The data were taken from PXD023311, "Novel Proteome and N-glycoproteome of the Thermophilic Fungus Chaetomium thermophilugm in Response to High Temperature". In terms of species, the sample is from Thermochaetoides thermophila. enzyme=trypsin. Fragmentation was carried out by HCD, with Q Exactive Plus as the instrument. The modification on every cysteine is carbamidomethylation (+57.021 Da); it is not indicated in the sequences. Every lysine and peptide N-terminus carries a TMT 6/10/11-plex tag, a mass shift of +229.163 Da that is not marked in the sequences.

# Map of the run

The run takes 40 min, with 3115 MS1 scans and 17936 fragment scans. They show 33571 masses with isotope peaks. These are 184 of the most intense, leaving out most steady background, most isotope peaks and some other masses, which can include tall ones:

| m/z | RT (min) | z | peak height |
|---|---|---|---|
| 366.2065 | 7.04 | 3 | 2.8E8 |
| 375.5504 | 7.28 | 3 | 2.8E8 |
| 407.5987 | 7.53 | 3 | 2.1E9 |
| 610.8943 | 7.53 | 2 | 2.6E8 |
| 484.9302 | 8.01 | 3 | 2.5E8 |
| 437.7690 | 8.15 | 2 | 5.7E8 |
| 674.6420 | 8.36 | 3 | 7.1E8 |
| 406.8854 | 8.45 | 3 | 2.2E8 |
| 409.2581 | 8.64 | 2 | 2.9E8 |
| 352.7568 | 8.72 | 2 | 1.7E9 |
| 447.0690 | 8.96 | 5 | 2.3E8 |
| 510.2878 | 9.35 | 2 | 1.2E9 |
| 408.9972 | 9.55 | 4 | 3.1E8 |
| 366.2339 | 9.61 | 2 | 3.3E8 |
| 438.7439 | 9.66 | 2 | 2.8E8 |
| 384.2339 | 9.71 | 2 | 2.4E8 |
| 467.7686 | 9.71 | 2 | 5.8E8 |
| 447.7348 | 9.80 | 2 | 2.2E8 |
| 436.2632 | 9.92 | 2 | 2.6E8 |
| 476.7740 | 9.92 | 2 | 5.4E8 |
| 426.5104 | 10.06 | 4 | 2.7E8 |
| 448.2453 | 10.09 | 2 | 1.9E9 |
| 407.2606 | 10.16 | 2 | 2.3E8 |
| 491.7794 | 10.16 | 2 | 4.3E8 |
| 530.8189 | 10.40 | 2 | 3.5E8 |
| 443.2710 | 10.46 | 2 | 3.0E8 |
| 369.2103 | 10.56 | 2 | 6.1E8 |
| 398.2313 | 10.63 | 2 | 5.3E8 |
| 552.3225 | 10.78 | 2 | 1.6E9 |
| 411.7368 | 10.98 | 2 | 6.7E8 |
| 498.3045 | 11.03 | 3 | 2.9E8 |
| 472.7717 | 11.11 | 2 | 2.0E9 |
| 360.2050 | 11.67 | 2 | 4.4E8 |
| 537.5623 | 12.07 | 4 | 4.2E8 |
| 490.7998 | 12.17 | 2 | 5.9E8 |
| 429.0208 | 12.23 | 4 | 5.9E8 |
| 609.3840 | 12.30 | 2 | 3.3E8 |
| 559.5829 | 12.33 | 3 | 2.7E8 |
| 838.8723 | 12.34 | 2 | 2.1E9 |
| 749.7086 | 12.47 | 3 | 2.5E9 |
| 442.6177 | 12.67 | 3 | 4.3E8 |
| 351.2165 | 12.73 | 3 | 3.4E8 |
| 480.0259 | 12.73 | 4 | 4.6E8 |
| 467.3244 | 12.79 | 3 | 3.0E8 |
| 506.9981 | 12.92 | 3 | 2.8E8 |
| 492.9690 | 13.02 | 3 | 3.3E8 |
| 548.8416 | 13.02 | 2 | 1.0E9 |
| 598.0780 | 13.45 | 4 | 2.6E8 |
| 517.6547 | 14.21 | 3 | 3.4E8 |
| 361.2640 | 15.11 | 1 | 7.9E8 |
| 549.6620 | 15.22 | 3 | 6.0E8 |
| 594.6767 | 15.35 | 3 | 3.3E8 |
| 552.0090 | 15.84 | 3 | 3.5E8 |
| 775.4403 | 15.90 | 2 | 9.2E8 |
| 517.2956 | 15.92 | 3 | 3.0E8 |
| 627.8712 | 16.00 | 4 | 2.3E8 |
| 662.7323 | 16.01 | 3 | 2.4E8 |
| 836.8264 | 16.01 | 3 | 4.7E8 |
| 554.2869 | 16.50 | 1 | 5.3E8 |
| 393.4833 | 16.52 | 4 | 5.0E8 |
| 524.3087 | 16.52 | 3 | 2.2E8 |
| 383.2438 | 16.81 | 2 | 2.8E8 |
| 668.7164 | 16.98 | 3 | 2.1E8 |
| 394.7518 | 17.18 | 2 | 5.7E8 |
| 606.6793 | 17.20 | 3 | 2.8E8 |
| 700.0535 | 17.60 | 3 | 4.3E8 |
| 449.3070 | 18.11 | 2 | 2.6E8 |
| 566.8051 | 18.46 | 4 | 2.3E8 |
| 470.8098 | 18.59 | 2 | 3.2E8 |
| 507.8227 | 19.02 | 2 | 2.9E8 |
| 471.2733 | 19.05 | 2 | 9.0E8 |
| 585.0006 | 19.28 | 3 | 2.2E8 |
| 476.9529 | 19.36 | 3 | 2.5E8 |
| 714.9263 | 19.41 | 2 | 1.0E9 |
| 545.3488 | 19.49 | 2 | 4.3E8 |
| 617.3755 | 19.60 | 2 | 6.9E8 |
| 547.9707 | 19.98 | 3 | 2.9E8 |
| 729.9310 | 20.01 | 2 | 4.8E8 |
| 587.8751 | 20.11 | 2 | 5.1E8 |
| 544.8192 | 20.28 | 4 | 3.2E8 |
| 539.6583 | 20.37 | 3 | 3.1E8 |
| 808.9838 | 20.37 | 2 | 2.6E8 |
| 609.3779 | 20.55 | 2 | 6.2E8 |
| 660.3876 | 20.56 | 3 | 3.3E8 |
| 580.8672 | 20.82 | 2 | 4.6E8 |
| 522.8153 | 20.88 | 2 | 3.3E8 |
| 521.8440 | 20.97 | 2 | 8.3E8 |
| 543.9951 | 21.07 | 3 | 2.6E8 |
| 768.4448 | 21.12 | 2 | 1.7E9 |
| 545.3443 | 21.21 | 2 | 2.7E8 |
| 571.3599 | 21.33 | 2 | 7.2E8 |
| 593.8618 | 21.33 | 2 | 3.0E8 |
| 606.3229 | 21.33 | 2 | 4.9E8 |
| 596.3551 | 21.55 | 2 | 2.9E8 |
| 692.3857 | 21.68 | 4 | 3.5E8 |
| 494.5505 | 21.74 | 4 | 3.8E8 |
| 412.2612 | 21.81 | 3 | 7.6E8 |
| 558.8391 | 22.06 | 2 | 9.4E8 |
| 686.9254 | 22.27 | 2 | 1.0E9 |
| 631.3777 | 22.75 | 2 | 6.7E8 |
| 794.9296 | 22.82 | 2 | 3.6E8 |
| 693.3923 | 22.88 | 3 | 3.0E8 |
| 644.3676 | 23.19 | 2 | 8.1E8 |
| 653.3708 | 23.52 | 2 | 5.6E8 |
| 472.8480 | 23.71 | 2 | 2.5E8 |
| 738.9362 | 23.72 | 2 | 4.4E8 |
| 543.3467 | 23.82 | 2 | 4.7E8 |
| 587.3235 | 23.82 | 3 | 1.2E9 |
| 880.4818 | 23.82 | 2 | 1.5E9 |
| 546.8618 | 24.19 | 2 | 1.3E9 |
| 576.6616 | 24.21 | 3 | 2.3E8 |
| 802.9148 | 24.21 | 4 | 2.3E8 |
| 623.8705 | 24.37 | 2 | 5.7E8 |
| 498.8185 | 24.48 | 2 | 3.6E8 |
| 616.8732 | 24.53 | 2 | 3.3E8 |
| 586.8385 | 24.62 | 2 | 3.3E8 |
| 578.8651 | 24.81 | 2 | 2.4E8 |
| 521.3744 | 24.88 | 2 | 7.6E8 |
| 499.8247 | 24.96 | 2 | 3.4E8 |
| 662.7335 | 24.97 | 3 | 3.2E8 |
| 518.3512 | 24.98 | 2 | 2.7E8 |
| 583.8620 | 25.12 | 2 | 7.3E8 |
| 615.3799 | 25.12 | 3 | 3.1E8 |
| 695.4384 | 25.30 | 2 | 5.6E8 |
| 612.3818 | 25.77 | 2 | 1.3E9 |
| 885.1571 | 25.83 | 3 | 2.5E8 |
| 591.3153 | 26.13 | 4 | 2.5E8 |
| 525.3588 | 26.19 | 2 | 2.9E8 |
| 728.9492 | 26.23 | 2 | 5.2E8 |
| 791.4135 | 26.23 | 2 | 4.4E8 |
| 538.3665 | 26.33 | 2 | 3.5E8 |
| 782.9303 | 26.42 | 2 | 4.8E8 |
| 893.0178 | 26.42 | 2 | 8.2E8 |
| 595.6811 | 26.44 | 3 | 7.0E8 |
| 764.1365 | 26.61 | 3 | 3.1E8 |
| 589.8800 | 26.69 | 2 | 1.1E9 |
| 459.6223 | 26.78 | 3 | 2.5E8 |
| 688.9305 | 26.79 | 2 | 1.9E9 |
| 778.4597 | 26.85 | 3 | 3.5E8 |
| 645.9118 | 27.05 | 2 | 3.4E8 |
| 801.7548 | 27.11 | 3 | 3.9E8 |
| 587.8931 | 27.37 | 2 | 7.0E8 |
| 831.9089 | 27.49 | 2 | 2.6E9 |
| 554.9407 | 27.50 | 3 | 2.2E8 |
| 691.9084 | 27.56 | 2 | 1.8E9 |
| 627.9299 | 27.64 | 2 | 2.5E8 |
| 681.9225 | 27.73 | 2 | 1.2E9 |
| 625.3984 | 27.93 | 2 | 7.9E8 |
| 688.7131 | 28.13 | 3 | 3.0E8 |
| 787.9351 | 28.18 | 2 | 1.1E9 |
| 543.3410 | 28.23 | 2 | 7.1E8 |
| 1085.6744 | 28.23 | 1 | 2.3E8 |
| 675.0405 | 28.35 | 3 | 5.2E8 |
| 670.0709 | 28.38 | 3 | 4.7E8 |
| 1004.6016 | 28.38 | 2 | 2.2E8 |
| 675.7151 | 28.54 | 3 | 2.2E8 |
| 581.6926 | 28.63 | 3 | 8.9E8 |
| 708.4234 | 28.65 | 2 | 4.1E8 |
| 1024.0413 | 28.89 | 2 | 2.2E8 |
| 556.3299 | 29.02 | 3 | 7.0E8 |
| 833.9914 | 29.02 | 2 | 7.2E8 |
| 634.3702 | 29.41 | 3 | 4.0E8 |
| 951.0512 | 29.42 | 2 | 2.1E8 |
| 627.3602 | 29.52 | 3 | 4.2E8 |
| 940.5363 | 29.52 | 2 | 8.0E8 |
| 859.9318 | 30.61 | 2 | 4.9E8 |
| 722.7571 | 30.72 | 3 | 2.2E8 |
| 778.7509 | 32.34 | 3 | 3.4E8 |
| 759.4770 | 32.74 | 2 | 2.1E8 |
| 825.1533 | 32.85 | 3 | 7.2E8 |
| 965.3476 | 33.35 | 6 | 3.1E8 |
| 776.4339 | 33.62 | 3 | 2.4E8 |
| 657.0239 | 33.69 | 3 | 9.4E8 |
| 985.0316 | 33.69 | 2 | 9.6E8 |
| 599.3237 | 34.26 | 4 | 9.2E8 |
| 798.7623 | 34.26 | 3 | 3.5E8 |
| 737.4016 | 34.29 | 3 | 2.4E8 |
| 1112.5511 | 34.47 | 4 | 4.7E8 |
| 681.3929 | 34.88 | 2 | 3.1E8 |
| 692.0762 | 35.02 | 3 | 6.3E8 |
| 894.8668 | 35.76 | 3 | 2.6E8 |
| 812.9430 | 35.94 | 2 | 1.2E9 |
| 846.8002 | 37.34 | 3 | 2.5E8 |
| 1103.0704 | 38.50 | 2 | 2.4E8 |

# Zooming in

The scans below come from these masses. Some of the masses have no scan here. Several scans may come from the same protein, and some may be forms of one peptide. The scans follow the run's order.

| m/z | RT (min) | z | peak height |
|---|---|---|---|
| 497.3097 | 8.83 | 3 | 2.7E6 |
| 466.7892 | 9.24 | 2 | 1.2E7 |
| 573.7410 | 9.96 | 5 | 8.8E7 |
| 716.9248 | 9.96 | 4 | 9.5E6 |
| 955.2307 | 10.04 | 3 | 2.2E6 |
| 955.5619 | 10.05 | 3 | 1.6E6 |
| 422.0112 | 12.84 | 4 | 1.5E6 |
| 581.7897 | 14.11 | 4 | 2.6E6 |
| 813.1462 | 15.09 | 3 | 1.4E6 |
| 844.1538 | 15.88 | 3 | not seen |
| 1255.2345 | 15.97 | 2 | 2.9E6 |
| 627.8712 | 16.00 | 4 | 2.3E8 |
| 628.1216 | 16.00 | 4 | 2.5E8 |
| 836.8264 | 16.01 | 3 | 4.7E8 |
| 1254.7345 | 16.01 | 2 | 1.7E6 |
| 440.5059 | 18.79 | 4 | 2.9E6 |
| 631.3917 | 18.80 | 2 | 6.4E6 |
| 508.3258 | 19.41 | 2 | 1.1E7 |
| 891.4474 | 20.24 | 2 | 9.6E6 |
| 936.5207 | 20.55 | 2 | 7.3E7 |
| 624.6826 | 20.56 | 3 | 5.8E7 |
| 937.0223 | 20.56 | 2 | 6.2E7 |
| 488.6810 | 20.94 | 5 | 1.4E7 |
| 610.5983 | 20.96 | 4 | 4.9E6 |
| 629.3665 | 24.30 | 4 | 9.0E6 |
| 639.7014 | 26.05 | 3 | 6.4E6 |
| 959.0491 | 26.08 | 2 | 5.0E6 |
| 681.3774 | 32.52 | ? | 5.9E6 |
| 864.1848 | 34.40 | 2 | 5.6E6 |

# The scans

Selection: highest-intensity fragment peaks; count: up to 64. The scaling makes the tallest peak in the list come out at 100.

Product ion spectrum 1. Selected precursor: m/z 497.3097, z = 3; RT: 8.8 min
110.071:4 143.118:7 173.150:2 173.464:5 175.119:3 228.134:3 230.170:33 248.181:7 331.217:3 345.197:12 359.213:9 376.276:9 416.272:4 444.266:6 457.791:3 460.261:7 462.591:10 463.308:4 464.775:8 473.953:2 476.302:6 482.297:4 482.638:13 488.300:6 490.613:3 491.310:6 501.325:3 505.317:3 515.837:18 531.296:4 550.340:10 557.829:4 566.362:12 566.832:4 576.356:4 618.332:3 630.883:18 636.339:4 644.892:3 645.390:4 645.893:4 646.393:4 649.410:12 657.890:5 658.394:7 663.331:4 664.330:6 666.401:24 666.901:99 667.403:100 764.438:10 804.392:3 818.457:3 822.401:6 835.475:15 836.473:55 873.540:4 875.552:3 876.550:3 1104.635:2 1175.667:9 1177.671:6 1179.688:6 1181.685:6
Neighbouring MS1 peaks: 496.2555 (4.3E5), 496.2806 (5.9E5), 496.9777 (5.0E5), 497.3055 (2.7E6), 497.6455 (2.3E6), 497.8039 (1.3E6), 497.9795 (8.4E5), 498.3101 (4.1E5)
Fragment assignments: 376.28 = y1; 505.32 = y2; 576.36 = y3; 515.84 = y5^2; 566.36 = y6^2; 359.21 = b1; 460.26 = b2; 457.79 = b4^2; 557.83 = b6^2; 331.22 = a1; 491.31 = precursor-H2O^3; 230.17 = cleaved tag
Suggested sequence: ETPKAEK
Certainty: highly likely, 90%
From: Meiotic expression up-regulated protein 6 PH domain-containing protein (CTHT_0073550, G0SHV9, Chaetomium thermophilum)

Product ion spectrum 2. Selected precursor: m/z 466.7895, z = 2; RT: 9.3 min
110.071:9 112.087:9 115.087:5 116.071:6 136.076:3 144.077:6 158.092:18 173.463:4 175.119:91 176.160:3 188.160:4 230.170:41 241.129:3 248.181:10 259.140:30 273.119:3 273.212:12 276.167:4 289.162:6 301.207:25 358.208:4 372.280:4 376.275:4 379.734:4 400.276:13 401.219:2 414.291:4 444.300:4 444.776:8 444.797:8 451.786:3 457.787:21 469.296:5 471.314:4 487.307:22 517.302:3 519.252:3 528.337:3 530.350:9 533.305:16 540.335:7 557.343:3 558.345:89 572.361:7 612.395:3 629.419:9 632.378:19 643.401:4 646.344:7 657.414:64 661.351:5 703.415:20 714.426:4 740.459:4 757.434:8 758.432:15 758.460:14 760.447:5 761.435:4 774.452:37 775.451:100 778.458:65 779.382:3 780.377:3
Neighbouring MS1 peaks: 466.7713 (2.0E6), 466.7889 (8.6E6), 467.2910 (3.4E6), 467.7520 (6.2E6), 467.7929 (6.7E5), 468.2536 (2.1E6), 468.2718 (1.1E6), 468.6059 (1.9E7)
Fragment assignments: 175.12 = y1; 276.17 = y2; 533.31 = y5; 632.38 = y6; 301.21 = b1; 400.28 = b2; 487.31 = b3; 558.35 = b4; 657.41 = b5; 758.46 = b6; 158.09 = y1-NH3; 259.14 = y2-NH3; 358.21 = y3-NH3; 469.30 = b3-H2O; 540.34 = b4-H2O; 273.21 = a1; 372.28 = a2; 530.35 = a4; 629.42 = a5; 457.79 = precursor-H2O^2; 112.09 = imm R-NH3; 230.17 = cleaved tag
Suggested sequence: AVSAVTR
Certainty: almost certain, 98%
From: Arginase (CTHT_0049080, G0SB67, Chaetomium thermophilum)

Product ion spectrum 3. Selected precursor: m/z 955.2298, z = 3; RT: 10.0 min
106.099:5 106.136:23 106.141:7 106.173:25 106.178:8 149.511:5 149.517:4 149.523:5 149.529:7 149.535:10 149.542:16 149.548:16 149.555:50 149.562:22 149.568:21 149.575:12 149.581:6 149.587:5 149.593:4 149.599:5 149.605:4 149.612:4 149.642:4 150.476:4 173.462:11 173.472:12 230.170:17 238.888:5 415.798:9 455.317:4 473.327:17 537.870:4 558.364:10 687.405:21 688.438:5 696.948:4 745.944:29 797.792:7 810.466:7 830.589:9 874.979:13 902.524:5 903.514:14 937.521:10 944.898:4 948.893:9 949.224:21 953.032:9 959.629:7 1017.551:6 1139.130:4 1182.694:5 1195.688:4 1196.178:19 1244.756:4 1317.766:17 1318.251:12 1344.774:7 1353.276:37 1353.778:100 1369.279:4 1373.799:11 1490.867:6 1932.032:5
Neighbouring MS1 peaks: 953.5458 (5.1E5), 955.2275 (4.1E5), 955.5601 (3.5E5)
Fragment assignments: 473.33 = y2; 830.59 = y3; 415.80 = y3^2; 959.63 = y4; 558.36 = y6^2; 1244.76 = y7; 1373.80 = y8; 687.41 = y8^2; 1139.13 = y15^2; 688.44 = b7^2; 1490.87 = b8; 745.94 = b8^2; 810.47 = b9^2; 874.98 = b10^2; 953.03 = b12^2; 1017.55 = b13^2; 1196.18 = b14^2; 455.32 = y2-H2O; 949.22 = precursor-H2O^3; 230.17 = cleaved tag
Suggested sequence: KKEGSASDEEGVEKPK
Certainty: almost certain, 99%
From: Meiotic expression up-regulated protein 6 PH domain-containing protein (CTHT_0073550, G0SHV9, Chaetomium thermophilum)

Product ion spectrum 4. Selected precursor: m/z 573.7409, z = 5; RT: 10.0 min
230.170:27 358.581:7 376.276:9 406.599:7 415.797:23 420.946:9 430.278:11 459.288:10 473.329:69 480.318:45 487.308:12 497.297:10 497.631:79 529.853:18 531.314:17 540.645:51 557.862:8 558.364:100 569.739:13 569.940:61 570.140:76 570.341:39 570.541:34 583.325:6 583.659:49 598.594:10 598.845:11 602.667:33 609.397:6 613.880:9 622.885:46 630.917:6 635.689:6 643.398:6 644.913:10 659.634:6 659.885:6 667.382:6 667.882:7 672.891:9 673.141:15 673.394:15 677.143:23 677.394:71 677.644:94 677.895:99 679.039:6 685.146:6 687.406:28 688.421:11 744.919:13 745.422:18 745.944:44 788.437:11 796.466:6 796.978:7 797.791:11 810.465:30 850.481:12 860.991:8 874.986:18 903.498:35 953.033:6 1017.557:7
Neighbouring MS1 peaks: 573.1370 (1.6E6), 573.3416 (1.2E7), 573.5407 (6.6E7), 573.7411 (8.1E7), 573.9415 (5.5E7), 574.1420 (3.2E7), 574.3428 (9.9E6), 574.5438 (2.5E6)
Fragment assignments: 376.28 = y1; 473.33 = y2; 415.80 = y3^2; 480.32 = y4^2; 529.85 = y5^2; 558.36 = y6^2; 622.89 = y7^2; 687.41 = y8^2; 744.92 = y9^2; 788.44 = y10^2; 358.58 = b3^3; 609.40 = b5^2; 406.60 = b5^3; 644.91 = b6^2; 430.28 = b6^3; 459.29 = b7^3; 745.94 = b8^2; 497.63 = b8^3; 810.47 = b9^2; 540.65 = b9^3; 874.99 = b10^2; 583.66 = b10^3; 903.50 = b11^2; 602.67 = b11^3; 953.03 = b12^2; 635.69 = b12^3; 1017.56 = b13^2; 797.79 = b14^3; 613.88 = y7-H2O^2; 569.94 = precursor-H2O^5; 570.14 = precursor-NH3^5; 487.31 = KE internal; 643.40 = GVEK internal; 230.17 = cleaved tag; 570.34 = precursor-NH3^5 isotope; 570.54 = precursor-NH3^5 2nd isotope; 745.42 = y9^2 isotope
Suggested sequence: KKEGSASDEEGVEKPK picked at isotope +1
Certainty: almost certain, 99%
From: Meiotic expression up-regulated protein 6 PH domain-containing protein (CTHT_0073550, G0SHV9, Chaetomium thermophilum)

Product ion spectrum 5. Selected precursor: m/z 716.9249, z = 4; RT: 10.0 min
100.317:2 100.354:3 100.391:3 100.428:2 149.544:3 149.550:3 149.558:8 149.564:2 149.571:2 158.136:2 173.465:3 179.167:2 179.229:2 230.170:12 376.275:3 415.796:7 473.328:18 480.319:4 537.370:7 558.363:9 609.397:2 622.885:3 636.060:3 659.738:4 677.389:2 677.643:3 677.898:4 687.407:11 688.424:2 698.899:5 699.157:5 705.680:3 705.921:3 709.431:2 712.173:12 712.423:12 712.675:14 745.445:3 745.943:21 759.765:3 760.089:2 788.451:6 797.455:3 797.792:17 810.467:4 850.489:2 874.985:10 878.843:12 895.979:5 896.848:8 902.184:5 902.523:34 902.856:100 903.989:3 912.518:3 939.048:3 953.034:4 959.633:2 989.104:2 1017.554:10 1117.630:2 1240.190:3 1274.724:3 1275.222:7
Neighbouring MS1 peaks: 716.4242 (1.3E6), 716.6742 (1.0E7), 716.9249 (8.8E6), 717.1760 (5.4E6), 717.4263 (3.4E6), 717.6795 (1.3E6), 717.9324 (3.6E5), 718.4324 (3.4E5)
Fragment assignments: 376.28 = y1; 473.33 = y2; 415.80 = y3^2; 959.63 = y4; 480.32 = y4^2; 558.36 = y6^2; 622.89 = y7^2; 687.41 = y8^2; 895.98 = y13^2; 759.77 = y15^3; 537.37 = b3^2; 609.40 = b5^2; 688.42 = b7^2; 745.94 = b8^2; 810.47 = b9^2; 874.99 = b10^2; 953.03 = b12^2; 1017.55 = b13^2; 797.79 = b14^3; 712.17 = precursor-H2O^4; 712.42 = precursor-NH3^4; 230.17 = cleaved tag; 712.68 = precursor-NH3^4 isotope
Suggested sequence: KKEGSASDEEGVEKPK picked at isotope +1
Certainty: almost certain, 99%
From: Meiotic expression up-regulated protein 6 PH domain-containing protein (CTHT_0073550, G0SHV9, Chaetomium thermophilum)

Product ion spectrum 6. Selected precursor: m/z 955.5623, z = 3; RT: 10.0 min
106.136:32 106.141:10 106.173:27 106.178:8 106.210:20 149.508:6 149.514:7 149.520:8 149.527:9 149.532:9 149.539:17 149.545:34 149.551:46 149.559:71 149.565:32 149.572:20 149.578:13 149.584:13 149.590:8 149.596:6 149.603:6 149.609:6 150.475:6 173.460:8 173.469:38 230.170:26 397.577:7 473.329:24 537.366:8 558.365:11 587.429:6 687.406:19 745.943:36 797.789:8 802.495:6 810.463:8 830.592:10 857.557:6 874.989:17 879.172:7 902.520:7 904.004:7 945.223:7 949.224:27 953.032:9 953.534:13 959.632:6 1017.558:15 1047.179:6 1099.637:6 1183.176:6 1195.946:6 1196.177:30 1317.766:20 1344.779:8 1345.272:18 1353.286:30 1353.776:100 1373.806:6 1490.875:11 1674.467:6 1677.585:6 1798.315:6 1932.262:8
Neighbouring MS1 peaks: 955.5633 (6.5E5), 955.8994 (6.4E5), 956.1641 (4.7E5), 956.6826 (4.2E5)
Fragment assignments: 473.33 = y2; 830.59 = y3; 959.63 = y4; 558.37 = y6^2; 1373.81 = y8; 687.41 = y8^2; 587.43 = b1; 537.37 = b3^2; 1490.88 = b8; 745.94 = b8^2; 810.46 = b9^2; 874.99 = b10^2; 953.03 = b12^2; 1017.56 = b13^2; 1196.18 = b14^2; 949.22 = precursor-H2O^3; 230.17 = cleaved tag; 953.53 = b12^2 isotope
Suggested sequence: KKEGSASDEEGVEKPK picked at isotope +1
Certainty: almost certain, 99%
From: Meiotic expression up-regulated protein 6 PH domain-containing protein (CTHT_0073550, G0SHV9, Chaetomium thermophilum)

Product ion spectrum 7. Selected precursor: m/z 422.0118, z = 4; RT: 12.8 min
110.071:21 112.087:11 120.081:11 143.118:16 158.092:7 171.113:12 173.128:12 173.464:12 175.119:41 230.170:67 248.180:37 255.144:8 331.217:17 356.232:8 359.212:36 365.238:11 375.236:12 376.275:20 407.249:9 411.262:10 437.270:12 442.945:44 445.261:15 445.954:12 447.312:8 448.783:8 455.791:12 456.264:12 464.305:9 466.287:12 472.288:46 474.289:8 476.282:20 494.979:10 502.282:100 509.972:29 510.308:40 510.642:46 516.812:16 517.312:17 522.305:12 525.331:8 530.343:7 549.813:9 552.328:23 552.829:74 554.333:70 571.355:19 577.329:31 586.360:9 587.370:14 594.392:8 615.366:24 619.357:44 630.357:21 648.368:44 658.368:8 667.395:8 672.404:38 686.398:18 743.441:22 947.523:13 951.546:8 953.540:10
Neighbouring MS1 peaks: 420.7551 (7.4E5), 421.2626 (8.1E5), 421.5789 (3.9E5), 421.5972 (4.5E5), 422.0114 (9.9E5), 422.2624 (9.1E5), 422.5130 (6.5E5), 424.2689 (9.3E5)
Fragment assignments: 175.12 = y1; 522.31 = y4; 619.36 = y5; 442.95 = y9^3; 359.21 = b1; 456.26 = b2; 455.79 = b4^2; 356.23 = b5^3; 158.09 = y1-NH3; 331.22 = a1; 112.09 = imm R-NH3; 120.08 = imm F; 230.17 = cleaved tag
Suggested sequence: EPPKRPSIFR
Certainty: highly likely, 85%
From: UDENN domain-containing protein (CTHT_0070120, G0SHI3, Chaetomium thermophilum)

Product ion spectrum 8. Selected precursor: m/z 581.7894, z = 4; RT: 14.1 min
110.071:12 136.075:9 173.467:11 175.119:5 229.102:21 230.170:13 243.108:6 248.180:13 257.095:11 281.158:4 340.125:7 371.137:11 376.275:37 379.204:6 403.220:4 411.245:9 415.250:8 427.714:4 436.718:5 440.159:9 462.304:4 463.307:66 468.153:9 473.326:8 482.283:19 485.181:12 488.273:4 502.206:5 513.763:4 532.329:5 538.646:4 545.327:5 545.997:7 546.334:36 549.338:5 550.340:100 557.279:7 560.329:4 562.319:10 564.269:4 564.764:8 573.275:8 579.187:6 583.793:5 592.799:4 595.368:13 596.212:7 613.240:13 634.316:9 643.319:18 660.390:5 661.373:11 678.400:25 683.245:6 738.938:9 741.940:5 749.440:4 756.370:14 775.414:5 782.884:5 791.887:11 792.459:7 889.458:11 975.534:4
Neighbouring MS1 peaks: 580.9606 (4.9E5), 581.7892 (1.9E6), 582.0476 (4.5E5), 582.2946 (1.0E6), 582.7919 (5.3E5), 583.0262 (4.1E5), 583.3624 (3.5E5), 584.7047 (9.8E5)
Fragment assignments: 175.12 = y1; 411.25 = y3; 482.28 = y4; 595.37 = y5; 782.88 = y14^2; 415.25 = b2; 562.32 = b3; 889.46 = b6; 513.76 = b7^2; 557.28 = b8^2; 592.80 = b9^2; 643.32 = b10^2; 756.37 = b12^2; 791.89 = b13^2; 678.40 = y6-CH4SO; 749.44 = y7-CH4SO; 975.53 = y9-CH4SO; 583.79 = b9-H2O^2; 634.32 = b10-H2O^2; 110.07 = imm H; 230.17 = cleaved tag
Suggested sequence: NAFPTEHSATPEAM[Oxidation]IAHVR
Certainty: highly likely, 90%
From: Enolase-phosphatase E1 (UTR4, G0S509, Chaetomium thermophilum)

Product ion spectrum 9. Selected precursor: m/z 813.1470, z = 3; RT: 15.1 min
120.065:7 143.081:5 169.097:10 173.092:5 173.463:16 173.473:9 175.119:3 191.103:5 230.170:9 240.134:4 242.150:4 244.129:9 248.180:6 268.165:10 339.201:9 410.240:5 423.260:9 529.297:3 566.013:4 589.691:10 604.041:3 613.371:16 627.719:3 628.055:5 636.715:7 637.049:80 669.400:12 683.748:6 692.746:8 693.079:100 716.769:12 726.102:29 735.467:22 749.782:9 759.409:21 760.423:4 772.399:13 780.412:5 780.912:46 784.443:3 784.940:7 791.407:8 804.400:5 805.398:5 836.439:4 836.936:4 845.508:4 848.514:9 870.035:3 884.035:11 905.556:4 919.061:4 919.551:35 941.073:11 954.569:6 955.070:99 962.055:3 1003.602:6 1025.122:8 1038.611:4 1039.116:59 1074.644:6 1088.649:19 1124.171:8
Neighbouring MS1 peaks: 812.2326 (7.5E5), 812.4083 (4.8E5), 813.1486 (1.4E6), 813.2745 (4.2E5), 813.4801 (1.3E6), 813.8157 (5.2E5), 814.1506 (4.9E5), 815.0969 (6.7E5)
Fragment assignments: 120.07 = y1; 191.10 = y2; 529.30 = y6; 845.51 = b3; 423.26 = b3^2; 735.47 = b7^2; 848.51 = b9^2; 884.04 = b10^2; 919.55 = b11^2; 955.07 = b12^2; 1003.60 = b13^2; 1039.12 = b14^2; 1088.65 = b15^2; 1124.17 = b16^2; 173.09 = y2-H2O; 244.13 = y3-H2O; 240.13 = AAP internal; 242.15 = AVA internal; 268.17 = PAV internal; 339.20 = APAV internal; 410.24 = PAVAA internal; 230.17 = cleaved tag
Suggested sequence: KEEPAVKPEAAAPAVAAT
Certainty: almost certain, 99%
From: Meiotic expression up-regulated protein 6 PH domain-containing protein (CTHT_0073550, G0SHV9, Chaetomium thermophilum)

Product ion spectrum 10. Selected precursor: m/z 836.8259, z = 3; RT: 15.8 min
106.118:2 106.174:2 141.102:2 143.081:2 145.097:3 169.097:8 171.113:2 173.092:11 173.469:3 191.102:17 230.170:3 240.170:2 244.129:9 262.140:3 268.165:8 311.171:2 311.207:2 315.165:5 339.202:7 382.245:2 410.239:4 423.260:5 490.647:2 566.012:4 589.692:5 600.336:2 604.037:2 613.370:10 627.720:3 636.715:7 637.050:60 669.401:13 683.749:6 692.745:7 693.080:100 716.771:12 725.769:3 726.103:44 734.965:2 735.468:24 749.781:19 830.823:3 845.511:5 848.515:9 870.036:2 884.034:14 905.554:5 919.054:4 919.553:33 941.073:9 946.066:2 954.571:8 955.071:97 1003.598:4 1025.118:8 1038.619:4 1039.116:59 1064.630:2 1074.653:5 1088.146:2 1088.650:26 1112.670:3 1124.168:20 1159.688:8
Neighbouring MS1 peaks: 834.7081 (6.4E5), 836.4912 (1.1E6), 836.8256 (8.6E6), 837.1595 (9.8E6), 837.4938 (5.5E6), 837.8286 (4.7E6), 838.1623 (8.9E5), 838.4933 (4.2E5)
Against scan 9, this peptide measures about 71.04 Da heavier. Shared peaks include that scan's b9^2, b10^2, b11^2, b12^2, b13^2, b14^2, b15^2 and b16^2. Shifted by that mass: that scan's y1 to 191.10 (y2 here), y2 to 262.14 (y3 here), y6 to 600.34 (y7 here).
Fragment assignments: 191.10 = y2; 262.14 = y3; 600.34 = y7; 845.51 = b3; 423.26 = b3^2; 1112.67 = b6; 735.47 = b7^2; 848.52 = b9^2; 884.03 = b10^2; 919.55 = b11^2; 955.07 = b12^2; 1003.60 = b13^2; 1039.12 = b14^2; 1088.65 = b15^2; 1124.17 = b16^2; 1159.69 = b17^2; 173.09 = y2-H2O; 244.13 = y3-H2O; 315.17 = y4-H2O; 946.07 = b12-H2O^2; 830.82 = precursor-H2O^3; 141.10 = PA-CO internal; 143.08 = AA internal; 169.10 = PA internal; 171.11 = AV internal; 268.17 = PAV internal; 311.17 = AAAP internal; 339.20 = APAV internal; 410.24 = PAVAA internal; 230.17 = cleaved tag
Suggested sequence: KEEPAVKPEAAAPAVAATA
Certainty: almost certain, 99%
From: Meiotic expression up-regulated protein 6 PH domain-containing protein (CTHT_0073550, G0SHV9, Chaetomium thermophilum)

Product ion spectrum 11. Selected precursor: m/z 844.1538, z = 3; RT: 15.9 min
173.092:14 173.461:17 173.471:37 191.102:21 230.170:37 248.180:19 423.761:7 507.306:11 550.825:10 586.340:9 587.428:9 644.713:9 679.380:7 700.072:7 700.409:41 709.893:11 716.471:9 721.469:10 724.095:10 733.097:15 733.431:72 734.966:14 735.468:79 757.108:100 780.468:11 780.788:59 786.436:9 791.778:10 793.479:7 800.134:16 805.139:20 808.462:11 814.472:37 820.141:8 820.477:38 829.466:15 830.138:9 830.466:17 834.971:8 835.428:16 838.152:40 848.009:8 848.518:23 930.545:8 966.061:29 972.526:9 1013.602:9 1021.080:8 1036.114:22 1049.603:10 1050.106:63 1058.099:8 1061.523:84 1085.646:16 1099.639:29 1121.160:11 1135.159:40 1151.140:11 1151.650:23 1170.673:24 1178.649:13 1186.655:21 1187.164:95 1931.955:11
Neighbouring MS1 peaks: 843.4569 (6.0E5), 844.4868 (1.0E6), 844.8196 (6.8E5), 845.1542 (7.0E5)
Fragment assignments: none
Suggested sequence: not identified

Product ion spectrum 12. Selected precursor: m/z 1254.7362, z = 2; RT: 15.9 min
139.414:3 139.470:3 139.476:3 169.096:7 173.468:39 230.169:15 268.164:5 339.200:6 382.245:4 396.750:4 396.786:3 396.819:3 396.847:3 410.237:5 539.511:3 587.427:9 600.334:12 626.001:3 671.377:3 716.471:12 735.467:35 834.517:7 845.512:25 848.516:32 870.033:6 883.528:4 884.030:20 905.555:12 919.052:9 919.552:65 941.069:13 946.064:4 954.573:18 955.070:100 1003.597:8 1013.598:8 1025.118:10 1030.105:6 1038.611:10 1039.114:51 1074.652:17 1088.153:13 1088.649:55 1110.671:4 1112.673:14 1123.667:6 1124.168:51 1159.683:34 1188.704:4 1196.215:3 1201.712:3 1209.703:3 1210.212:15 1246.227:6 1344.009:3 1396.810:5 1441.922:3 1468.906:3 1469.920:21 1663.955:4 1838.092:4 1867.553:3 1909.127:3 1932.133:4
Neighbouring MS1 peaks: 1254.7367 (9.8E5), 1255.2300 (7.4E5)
Same neutral mass as scan 10, in a different charge state and at about the same time. Shared peaks include that scan's b11^2, b12^2, b13^2, b14^2, b15^2, b16^2, b17^2 and y7.
Fragment assignments: 600.33 = y7; 671.38 = y8; 1396.81 = y13; 1663.96 = y16; 587.43 = b1; 716.47 = b2; 845.51 = b3; 1013.60 = b5; 1112.67 = b6; 1469.92 = b7; 848.52 = b9^2; 884.03 = b10^2; 1838.09 = b11; 919.55 = b11^2; 1909.13 = b12; 955.07 = b12^2; 1003.60 = b13^2; 1039.11 = b14^2; 1088.65 = b15^2; 1124.17 = b16^2; 1159.68 = b17^2; 1210.21 = b18^2; 946.06 = b12-H2O^2; 1030.11 = b14-H2O^2; 1246.23 = precursor-NH3^2; 169.10 = PA internal; 268.16 = PAV internal; 339.20 = APAV internal; 410.24 = PAVAA internal; 230.17 = cleaved tag
Suggested sequence: KEEPAVKPEAAAPAVAATA
Certainty: almost certain, 99%
From: Meiotic expression up-regulated protein 6 PH domain-containing protein (CTHT_0073550, G0SHV9, Chaetomium thermophilum)

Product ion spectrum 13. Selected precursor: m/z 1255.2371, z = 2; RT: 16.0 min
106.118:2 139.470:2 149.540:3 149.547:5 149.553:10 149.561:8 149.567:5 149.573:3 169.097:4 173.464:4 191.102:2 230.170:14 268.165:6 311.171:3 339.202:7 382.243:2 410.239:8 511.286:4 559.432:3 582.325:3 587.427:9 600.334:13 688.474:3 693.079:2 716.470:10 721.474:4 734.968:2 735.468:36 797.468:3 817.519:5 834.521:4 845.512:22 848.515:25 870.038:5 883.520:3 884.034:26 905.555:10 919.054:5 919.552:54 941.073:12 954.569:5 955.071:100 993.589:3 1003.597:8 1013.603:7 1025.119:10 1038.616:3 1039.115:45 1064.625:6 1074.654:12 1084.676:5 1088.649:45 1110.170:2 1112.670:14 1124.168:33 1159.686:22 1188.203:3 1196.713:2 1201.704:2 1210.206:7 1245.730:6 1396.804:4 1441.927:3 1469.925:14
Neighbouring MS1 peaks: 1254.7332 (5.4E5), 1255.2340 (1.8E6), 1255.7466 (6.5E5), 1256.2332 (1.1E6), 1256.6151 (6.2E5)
Fragment assignments: 191.10 = y2; 600.33 = y7; 1396.80 = y13; 587.43 = b1; 716.47 = b2; 845.51 = b3; 1013.60 = b5; 1112.67 = b6; 1469.93 = b7; 848.52 = b9^2; 884.03 = b10^2; 919.55 = b11^2; 955.07 = b12^2; 1003.60 = b13^2; 1039.12 = b14^2; 1088.65 = b15^2; 1124.17 = b16^2; 1159.69 = b17^2; 1210.21 = b18^2; 582.33 = y7-H2O; 1201.70 = b18-NH3^2; 559.43 = a1; 688.47 = a2; 817.52 = a3; 1084.68 = a6; 1441.93 = a7; 1245.73 = precursor-H2O^2; 169.10 = PA internal; 268.17 = PAV internal; 311.17 = AAAP internal; 339.20 = APAV internal; 410.24 = PAVAA internal; 511.29 = PAVAAT internal; 230.17 = cleaved tag
Suggested sequence: KEEPAVKPEAAAPAVAATA picked at isotope +1
Certainty: almost certain, 99%
From: Meiotic expression up-regulated protein 6 PH domain-containing protein (CTHT_0073550, G0SHV9, Chaetomium thermophilum)

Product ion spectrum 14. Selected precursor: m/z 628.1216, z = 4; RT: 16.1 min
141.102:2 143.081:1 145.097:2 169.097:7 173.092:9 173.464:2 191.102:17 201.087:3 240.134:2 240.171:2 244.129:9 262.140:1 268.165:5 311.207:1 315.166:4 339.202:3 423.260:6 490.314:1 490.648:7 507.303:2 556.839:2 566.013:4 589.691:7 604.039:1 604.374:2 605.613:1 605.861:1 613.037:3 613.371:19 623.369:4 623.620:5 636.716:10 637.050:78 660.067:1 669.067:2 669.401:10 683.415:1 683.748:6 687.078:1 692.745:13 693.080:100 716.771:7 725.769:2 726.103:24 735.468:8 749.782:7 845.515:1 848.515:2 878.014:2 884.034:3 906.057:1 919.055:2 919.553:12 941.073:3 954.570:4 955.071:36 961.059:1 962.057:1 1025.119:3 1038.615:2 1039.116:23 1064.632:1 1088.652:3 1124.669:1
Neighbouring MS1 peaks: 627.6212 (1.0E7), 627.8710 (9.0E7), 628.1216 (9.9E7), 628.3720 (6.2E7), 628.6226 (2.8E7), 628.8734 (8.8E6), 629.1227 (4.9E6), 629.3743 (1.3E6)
Fragment assignments: 191.10 = y2; 262.14 = y3; 845.52 = b3; 423.26 = b3^2; 507.30 = b5^2; 556.84 = b6^2; 735.47 = b7^2; 490.65 = b7^3; 848.52 = b9^2; 566.01 = b9^3; 884.03 = b10^2; 589.69 = b10^3; 919.55 = b11^2; 613.37 = b11^3; 955.07 = b12^2; 637.05 = b12^3; 669.40 = b13^3; 1039.12 = b14^2; 693.08 = b14^3; 1088.65 = b15^2; 726.10 = b15^3; 749.78 = b16^3; 173.09 = y2-H2O; 244.13 = y3-H2O; 315.17 = y4-H2O; 623.37 = precursor-H2O^4; 623.62 = precursor-NH3^4; 141.10 = PA-CO internal; 143.08 = AA internal; 169.10 = PA internal; 201.09 = EA internal; 240.13 = AAP internal; 268.17 = PAV internal; 339.20 = APAV internal
Suggested sequence: KEEPAVKPEAAAPAVAATA picked at isotope +1
Certainty: almost certain, 99%
From: Meiotic expression up-regulated protein 6 PH domain-containing protein (CTHT_0073550, G0SHV9, Chaetomium thermophilum)

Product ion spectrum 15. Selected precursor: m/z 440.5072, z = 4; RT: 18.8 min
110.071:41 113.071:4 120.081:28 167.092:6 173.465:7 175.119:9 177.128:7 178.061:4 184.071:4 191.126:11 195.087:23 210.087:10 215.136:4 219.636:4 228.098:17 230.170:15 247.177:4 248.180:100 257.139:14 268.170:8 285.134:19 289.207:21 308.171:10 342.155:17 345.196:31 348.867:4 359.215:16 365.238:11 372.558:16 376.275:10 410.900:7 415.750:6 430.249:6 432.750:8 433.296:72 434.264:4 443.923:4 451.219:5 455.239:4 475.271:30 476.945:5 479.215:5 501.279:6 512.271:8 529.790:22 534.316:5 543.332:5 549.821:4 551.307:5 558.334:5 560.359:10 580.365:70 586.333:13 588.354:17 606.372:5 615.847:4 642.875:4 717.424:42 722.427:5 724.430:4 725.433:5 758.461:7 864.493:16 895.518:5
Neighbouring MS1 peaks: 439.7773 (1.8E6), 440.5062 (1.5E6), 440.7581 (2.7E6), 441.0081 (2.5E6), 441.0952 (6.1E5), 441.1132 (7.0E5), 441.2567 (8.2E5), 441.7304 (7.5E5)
Fragment assignments: none
Suggested sequence: no peptide assigned

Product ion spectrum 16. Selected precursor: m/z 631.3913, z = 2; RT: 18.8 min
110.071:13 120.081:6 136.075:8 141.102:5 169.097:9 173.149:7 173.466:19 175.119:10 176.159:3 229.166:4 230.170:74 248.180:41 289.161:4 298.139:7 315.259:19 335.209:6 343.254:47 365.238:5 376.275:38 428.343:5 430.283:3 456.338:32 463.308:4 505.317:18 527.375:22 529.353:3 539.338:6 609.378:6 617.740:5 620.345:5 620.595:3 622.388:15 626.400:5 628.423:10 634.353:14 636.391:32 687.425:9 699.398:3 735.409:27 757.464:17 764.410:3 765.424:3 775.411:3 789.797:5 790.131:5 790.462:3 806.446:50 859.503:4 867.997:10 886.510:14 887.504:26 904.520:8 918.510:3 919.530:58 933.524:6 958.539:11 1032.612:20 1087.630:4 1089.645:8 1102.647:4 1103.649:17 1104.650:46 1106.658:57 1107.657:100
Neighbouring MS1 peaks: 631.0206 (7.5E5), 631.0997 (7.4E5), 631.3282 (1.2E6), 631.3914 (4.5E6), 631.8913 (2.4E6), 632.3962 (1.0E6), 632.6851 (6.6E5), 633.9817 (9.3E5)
Fragment assignments: 376.28 = y1; 505.32 = y2; 735.41 = y4; 806.45 = y5; 919.53 = y6; 343.25 = b1; 456.34 = b2; 527.38 = b3; 628.42 = b4; 757.46 = b5; 886.51 = b6; 315.26 = a1; 428.34 = a2; 622.39 = precursor-H2O^2; 230.17 = cleaved tag
Suggested sequence: LLATEEK
Certainty: almost certain, 99%
From: Nitrate reductase [NADPH] (CTHT_0018340, G0S2S8, Chaetomium thermophilum)

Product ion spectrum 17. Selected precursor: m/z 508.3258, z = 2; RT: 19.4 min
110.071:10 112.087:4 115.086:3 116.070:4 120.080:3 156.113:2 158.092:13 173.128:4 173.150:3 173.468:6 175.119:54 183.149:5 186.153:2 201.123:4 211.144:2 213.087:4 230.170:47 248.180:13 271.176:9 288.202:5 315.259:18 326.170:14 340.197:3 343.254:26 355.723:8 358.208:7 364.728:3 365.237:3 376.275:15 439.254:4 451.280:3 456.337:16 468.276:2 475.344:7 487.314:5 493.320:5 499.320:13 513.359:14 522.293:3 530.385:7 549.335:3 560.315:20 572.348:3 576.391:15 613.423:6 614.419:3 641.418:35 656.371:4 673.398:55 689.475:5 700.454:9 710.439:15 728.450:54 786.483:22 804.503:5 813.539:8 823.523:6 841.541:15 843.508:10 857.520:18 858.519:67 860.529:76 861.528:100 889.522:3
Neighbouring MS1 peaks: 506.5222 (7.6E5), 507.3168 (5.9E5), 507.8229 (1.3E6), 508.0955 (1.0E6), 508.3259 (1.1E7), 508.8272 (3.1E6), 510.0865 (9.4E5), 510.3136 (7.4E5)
Fragment assignments: 175.12 = y1; 288.20 = y2; 560.32 = y5; 673.40 = y6; 343.25 = b1; 456.34 = b2; 513.36 = b3; 641.42 = b4; 728.45 = b5; 841.54 = b6; 158.09 = y1-NH3; 271.18 = y2-NH3; 358.21 = y3-NH3; 656.37 = y6-NH3; 710.44 = b5-H2O; 823.52 = b6-H2O; 315.26 = a1; 613.42 = a4; 700.45 = a5; 813.54 = a6; 499.32 = precursor-H2O^2; 173.13 = SL-CO internal; 201.12 = SL internal; 112.09 = imm R-NH3; 230.17 = cleaved tag
Suggested sequence: LLGQSLR
Certainty: highly likely, 85%
Other candidates: ILGQSLR (less likely, 10%)
From: Putative spindle pole body component alp6 protein (CTHT_0063320, G0SED1, Chaetomium thermophilum)

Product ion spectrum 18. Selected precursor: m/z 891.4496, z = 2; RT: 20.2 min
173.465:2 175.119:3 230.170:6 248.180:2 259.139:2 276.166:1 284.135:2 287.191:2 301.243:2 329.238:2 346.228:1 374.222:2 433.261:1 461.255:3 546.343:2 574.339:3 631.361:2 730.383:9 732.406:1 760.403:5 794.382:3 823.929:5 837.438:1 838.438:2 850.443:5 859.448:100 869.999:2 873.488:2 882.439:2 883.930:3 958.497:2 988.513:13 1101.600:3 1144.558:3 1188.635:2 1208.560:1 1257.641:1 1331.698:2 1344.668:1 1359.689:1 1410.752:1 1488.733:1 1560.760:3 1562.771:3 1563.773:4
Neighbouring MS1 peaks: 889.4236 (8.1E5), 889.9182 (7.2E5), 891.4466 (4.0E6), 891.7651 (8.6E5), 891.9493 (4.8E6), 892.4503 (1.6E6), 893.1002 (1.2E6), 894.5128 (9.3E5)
Fragment assignments: 175.12 = y1; 276.17 = y2; 794.38 = y7; 1208.56 = y11; 287.19 = b1; 374.22 = b2; 461.26 = b3; 574.34 = b4; 631.36 = b5; 760.40 = b6; 873.49 = b7; 988.51 = b8; 1101.60 = b9; 1188.64 = b10; 1359.69 = b12; 259.14 = y2-NH3; 730.38 = y7-CH4SO; 958.50 = y9-CH4SO; 1144.56 = y11-CH4SO; 1257.64 = y12-CH4SO; 1344.67 = y13-CH4SO; 346.23 = a2; 433.26 = a3; 546.34 = a4; 732.41 = a6; 1331.70 = a12; 859.45 = precursor-CH4SO^2; 882.44 = precursor-H2O^2; 230.17 = cleaved tag
Suggested sequence: GSSLGELDLSGNM[Oxidation]TR
Certainty: almost certain, 99%
From: F-actin-capping protein subunit beta (CTHT_0053450, G0SDY5, Chaetomium thermophilum)

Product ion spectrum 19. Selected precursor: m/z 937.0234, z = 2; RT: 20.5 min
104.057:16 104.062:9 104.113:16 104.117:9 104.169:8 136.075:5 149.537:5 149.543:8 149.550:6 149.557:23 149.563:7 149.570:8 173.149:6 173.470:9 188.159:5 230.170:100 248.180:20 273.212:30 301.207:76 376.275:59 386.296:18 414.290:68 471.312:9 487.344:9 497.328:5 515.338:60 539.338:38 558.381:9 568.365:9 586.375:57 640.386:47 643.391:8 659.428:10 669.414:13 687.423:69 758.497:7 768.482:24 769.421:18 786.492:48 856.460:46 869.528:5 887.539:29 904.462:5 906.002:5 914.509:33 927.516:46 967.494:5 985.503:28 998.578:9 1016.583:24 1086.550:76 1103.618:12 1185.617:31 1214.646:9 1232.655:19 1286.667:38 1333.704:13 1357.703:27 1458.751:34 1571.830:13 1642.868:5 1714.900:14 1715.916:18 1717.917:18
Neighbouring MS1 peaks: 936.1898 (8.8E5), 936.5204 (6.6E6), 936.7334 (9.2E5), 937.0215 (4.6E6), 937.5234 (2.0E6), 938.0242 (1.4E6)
Fragment assignments: 376.28 = y1; 539.34 = y2; 640.39 = y3; 769.42 = y4; 856.46 = y5; 985.50 = y6; 1086.55 = y7; 1185.62 = y8; 1286.67 = y9; 1357.70 = y10; 1458.75 = y11; 1571.83 = y12; 301.21 = b1; 414.29 = b2; 515.34 = b3; 586.38 = b4; 687.42 = b5; 786.49 = b6; 887.54 = b7; 1016.58 = b8; 1103.62 = b9; 1232.66 = b10; 1333.70 = b11; 967.49 = y6-H2O; 497.33 = b3-H2O; 568.37 = b4-H2O; 669.41 = b5-H2O; 768.48 = b6-H2O; 869.53 = b7-H2O; 998.58 = b8-H2O; 1214.65 = b10-H2O; 273.21 = a1; 386.30 = a2; 487.34 = a3; 558.38 = a4; 659.43 = a5; 758.50 = a6; 927.52 = precursor-H2O^2; 136.08 = imm Y; 230.17 = cleaved tag
Suggested sequence: ALTATVTESETYK picked at isotope +1
Certainty: almost certain, 99%
From: Meiotic expression up-regulated protein 6 PH domain-containing protein (CTHT_0073550, G0SHV9, Chaetomium thermophilum)

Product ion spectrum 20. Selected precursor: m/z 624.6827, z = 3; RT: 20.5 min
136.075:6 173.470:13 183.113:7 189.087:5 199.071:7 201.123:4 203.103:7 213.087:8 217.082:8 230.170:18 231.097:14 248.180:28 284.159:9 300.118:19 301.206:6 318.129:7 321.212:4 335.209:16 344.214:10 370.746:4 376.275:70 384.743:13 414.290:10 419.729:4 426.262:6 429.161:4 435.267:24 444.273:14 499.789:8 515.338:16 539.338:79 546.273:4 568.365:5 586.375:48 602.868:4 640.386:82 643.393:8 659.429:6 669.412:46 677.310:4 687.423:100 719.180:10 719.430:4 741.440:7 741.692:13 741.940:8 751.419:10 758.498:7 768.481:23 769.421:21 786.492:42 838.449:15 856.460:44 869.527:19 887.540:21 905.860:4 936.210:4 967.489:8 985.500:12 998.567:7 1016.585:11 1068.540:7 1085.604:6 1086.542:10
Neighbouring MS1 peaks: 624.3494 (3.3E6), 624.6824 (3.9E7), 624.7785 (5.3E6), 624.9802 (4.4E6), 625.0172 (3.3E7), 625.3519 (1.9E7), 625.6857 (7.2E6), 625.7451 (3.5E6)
Fragment assignments: 376.28 = y1; 539.34 = y2; 640.39 = y3; 769.42 = y4; 856.46 = y5; 985.50 = y6; 1086.54 = y7; 301.21 = b1; 414.29 = b2; 515.34 = b3; 586.38 = b4; 687.42 = b5; 786.49 = b6; 887.54 = b7; 1016.59 = b8; 751.42 = y4-H2O; 838.45 = y5-H2O; 419.73 = y5-H2O^2; 967.49 = y6-H2O; 1068.54 = y7-H2O; 568.37 = b4-H2O; 669.41 = b5-H2O; 768.48 = b6-H2O; 869.53 = b7-H2O; 998.57 = b8-H2O; 1085.60 = b9-H2O; 659.43 = a5; 758.50 = a6; 183.11 = TV-H2O internal; 189.09 = ES-CO internal; 199.07 = ES-H2O internal; 201.12 = TV internal; 203.10 = TE-CO internal; 213.09 = TE-H2O internal; 217.08 = ES internal; 231.10 = TE internal; 300.12 = TES-H2O internal; 318.13 = TES internal; 136.08 = imm Y; 230.17 = cleaved tag
Suggested sequence: ALTATVTESETYK
Certainty: almost certain, 99%
From: Meiotic expression up-regulated protein 6 PH domain-containing protein (CTHT_0073550, G0SHV9, Chaetomium thermophilum)

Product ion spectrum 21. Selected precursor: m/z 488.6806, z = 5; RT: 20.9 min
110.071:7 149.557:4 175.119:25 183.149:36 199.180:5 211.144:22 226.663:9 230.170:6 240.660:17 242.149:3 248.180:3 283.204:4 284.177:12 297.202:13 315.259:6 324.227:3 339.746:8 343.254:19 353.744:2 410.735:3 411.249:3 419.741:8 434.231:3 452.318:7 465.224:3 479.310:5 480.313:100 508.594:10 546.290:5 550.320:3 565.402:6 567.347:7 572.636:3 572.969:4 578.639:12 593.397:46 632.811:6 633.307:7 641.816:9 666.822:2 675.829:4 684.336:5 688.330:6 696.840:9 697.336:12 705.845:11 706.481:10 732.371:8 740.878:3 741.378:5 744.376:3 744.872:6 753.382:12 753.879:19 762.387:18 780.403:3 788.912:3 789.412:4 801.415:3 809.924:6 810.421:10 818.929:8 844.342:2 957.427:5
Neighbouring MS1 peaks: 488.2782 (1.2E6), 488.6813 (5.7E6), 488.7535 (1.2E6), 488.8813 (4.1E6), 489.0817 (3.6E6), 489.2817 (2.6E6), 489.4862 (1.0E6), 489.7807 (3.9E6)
Fragment assignments: 175.12 = y1; 567.35 = y4; 284.18 = y4^2; 419.74 = y6^2; 641.82 = y10^2; 705.85 = y11^2; 762.39 = y12^2; 508.59 = y12^3; 818.93 = y13^2; 546.29 = y13^3; 578.64 = y14^3; 343.25 = b1; 480.31 = b2; 240.66 = b2^2; 593.40 = b3; 297.20 = b3^2; 706.48 = b4; 353.74 = b4^2; 550.32 = y4-NH3; 410.74 = y6-H2O^2; 632.81 = y10-H2O^2; 633.31 = y10-NH3^2; 696.84 = y11-H2O^2; 697.34 = y11-NH3^2; 753.38 = y12-H2O^2; 753.88 = y12-NH3^2; 809.92 = y13-H2O^2; 810.42 = y13-NH3^2; 315.26 = a1; 452.32 = a2; 565.40 = a3; 183.15 = IP-CO internal; 211.14 = IP internal; 242.15 = LQ internal; 324.23 = LIP internal; 110.07 = imm H; 230.17 = cleaved tag
Suggested sequence: IHLIPLLQAEEDRDHVRR
Certainty: almost certain, 99%
From: NADH dehydrogenase [ubiquinone] 1 alpha subcomplex subunit 13 (CTHT_0049240, G0SB83, Chaetomium thermophilum)

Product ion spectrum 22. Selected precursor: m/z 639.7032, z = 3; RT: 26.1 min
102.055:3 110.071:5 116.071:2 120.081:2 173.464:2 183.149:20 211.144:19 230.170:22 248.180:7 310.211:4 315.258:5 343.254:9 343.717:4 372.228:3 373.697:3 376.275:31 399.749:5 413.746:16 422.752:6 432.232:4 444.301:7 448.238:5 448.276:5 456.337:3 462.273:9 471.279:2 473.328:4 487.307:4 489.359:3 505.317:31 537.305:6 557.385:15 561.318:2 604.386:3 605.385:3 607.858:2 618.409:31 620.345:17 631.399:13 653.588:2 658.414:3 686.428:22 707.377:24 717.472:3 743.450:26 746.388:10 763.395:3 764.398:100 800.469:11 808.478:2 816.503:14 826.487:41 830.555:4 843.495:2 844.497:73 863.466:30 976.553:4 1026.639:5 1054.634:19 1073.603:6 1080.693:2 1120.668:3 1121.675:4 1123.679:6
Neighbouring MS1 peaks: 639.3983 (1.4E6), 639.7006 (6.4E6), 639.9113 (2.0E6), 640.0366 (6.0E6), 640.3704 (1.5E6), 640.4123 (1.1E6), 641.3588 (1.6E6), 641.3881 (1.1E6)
Fragment assignments: 376.28 = y1; 505.32 = y2; 620.35 = y3; 707.38 = y4; 764.40 = y5; 863.47 = y6; 432.23 = y6^2; 976.55 = y7; 1073.60 = y8; 537.31 = y8^2; 343.25 = b1; 444.30 = b2; 557.39 = b3; 686.43 = b4; 743.45 = b5; 844.50 = b6; 1054.63 = b8; 487.31 = y2-H2O; 746.39 = y5-H2O; 373.70 = y5-H2O^2; 826.49 = b6-H2O; 315.26 = a1; 816.50 = a6; 1026.64 = a8; 183.15 = PL-CO internal; 211.14 = PL internal; 310.21 = PLV internal; 102.06 = imm E; 230.17 = cleaved tag
Suggested sequence: ITLEGTPLVGSDEK
Certainty: almost certain, 99%
From: Phosphatidylethanolamine N-methyltransferase (CTHT_0033810, G0S5W0, Chaetomium thermophilum)

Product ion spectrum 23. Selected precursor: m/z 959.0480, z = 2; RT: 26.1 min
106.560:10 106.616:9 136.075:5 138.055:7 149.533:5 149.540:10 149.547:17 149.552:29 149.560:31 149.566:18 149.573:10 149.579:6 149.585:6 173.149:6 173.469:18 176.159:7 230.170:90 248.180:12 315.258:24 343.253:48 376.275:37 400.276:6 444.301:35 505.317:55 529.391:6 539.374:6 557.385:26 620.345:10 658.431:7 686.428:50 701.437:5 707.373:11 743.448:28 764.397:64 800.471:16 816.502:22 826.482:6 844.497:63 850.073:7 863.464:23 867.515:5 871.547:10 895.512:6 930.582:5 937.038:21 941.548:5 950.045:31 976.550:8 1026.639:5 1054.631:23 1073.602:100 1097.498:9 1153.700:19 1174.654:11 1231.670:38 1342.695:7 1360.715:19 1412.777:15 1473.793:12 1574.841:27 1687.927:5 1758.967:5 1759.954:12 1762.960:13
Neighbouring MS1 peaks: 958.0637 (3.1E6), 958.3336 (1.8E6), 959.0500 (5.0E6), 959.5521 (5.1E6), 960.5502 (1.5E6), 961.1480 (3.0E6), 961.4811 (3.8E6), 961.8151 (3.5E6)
The same neutral mass as scan 22, in a different charge state and at about the same time. The peaks in common include scan 22's y1, y2, y3, y4, y5, y6, y7 and y8.
Fragment assignments: 376.28 = y1; 505.32 = y2; 620.35 = y3; 707.37 = y4; 764.40 = y5; 863.46 = y6; 976.55 = y7; 1073.60 = y8; 1174.65 = y9; 1231.67 = y10; 1360.72 = y11; 1473.79 = y12; 1574.84 = y13; 343.25 = b1; 444.30 = b2; 557.39 = b3; 686.43 = b4; 743.45 = b5; 844.50 = b6; 941.55 = b7; 1054.63 = b8; 1153.70 = b9; 1412.78 = b12; 1342.70 = y11-H2O; 539.37 = b3-H2O; 826.48 = b6-H2O; 315.26 = a1; 529.39 = a3; 658.43 = a4; 816.50 = a6; 1026.64 = a8; 950.05 = precursor-H2O^2; 230.17 = cleaved tag
Suggested sequence: ITLEGTPLVGSDEK
Certainty: almost certain, 99%
From: Phosphatidylethanolamine N-methyltransferase (CTHT_0033810, G0S5W0, Chaetomium thermophilum)

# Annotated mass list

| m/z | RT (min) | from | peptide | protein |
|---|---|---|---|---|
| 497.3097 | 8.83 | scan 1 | ETPKAEK | Meiotic expression up-regulated protein 6 PH domain-containing protein (G0SHV9) |
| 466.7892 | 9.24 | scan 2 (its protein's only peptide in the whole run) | AVSAVTR | Arginase (G0SB67) (rests on one peptide) |
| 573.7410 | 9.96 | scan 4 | KKEGSASDEEGVEKPK picked at isotope +1 | Meiotic expression up-regulated protein 6 PH domain-containing protein (G0SHV9) |
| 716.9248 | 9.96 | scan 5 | KKEGSASDEEGVEKPK picked at isotope +1 | Meiotic expression up-regulated protein 6 PH domain-containing protein (G0SHV9) |
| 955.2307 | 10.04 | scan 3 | KKEGSASDEEGVEKPK | Meiotic expression up-regulated protein 6 PH domain-containing protein (G0SHV9) |
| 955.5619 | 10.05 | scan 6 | KKEGSASDEEGVEKPK picked at isotope +1 | Meiotic expression up-regulated protein 6 PH domain-containing protein (G0SHV9) |
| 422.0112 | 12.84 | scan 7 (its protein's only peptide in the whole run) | EPPKRPSIFR | UDENN domain-containing protein (G0SHI3) (rests on one peptide) |
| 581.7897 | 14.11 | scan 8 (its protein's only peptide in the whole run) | NAFPTEHSATPEAM[Oxidation]IAHVR | UTR4 (rests on one peptide) |
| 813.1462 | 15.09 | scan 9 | KEEPAVKPEAAAPAVAAT | Meiotic expression up-regulated protein 6 PH domain-containing protein (G0SHV9) |
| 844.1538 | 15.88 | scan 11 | not assigned | - |
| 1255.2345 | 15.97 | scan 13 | KEEPAVKPEAAAPAVAATA picked at isotope +1 | Meiotic expression up-regulated protein 6 PH domain-containing protein (G0SHV9) |
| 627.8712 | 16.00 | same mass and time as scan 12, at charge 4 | KEEPAVKPEAAAPAVAATA | Meiotic expression up-regulated protein 6 PH domain-containing protein (G0SHV9) |
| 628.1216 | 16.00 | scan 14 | KEEPAVKPEAAAPAVAATA picked at isotope +1 | Meiotic expression up-regulated protein 6 PH domain-containing protein (G0SHV9) |
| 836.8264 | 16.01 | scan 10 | KEEPAVKPEAAAPAVAATA | Meiotic expression up-regulated protein 6 PH domain-containing protein (G0SHV9) |
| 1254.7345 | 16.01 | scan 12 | KEEPAVKPEAAAPAVAATA | Meiotic expression up-regulated protein 6 PH domain-containing protein (G0SHV9) |
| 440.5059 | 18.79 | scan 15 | not assigned | - |
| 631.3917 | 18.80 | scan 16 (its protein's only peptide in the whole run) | LLATEEK | Nitrate reductase [NADPH] (G0S2S8) (rests on one peptide) |
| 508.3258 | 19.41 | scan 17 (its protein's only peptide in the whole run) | LLGQSLR | Putative spindle pole body component alp6 protein (G0SED1) (rests on one peptide) |
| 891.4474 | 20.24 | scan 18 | GSSLGELDLSGNM[Oxidation]TR | F-actin-capping protein subunit beta (G0SDY5) |
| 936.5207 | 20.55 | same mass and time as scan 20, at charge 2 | ALTATVTESETYK | Meiotic expression up-regulated protein 6 PH domain-containing protein (G0SHV9) |
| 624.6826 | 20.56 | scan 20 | ALTATVTESETYK | Meiotic expression up-regulated protein 6 PH domain-containing protein (G0SHV9) |
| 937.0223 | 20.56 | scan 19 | ALTATVTESETYK picked at isotope +1 | Meiotic expression up-regulated protein 6 PH domain-containing protein (G0SHV9) |
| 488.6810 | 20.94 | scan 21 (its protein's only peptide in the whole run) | IHLIPLLQAEEDRDHVRR | NADH dehydrogenase [ubiquinone] 1 alpha subcomplex subunit 13 (G0SB83) (rests on one peptide) |
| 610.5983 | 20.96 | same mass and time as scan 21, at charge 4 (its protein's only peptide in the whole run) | IHLIPLLQAEEDRDHVRR | NADH dehydrogenase [ubiquinone] 1 alpha subcomplex subunit 13 (G0SB83) (rests on one peptide) |
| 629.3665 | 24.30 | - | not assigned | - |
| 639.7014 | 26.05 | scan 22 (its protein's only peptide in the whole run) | ITLEGTPLVGSDEK | Phosphatidylethanolamine N-methyltransferase (G0S5W0) (rests on one peptide) |
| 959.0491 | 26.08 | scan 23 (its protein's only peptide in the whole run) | ITLEGTPLVGSDEK | Phosphatidylethanolamine N-methyltransferase (G0S5W0) (rests on one peptide) |
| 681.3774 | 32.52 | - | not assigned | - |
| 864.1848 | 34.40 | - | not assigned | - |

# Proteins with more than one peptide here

- Scans 1, 3, 4, 5, 6, 9, 10, 12, 13, 14, 19 and 20: 5 peptides of Meiotic expression up-regulated protein 6 PH domain-containing protein (CTHT_0073550, G0SHV9, Chaetomium thermophilum). These scans cover residues 203-215, 458-464, 476-491 and 560-578 of its 578 residues.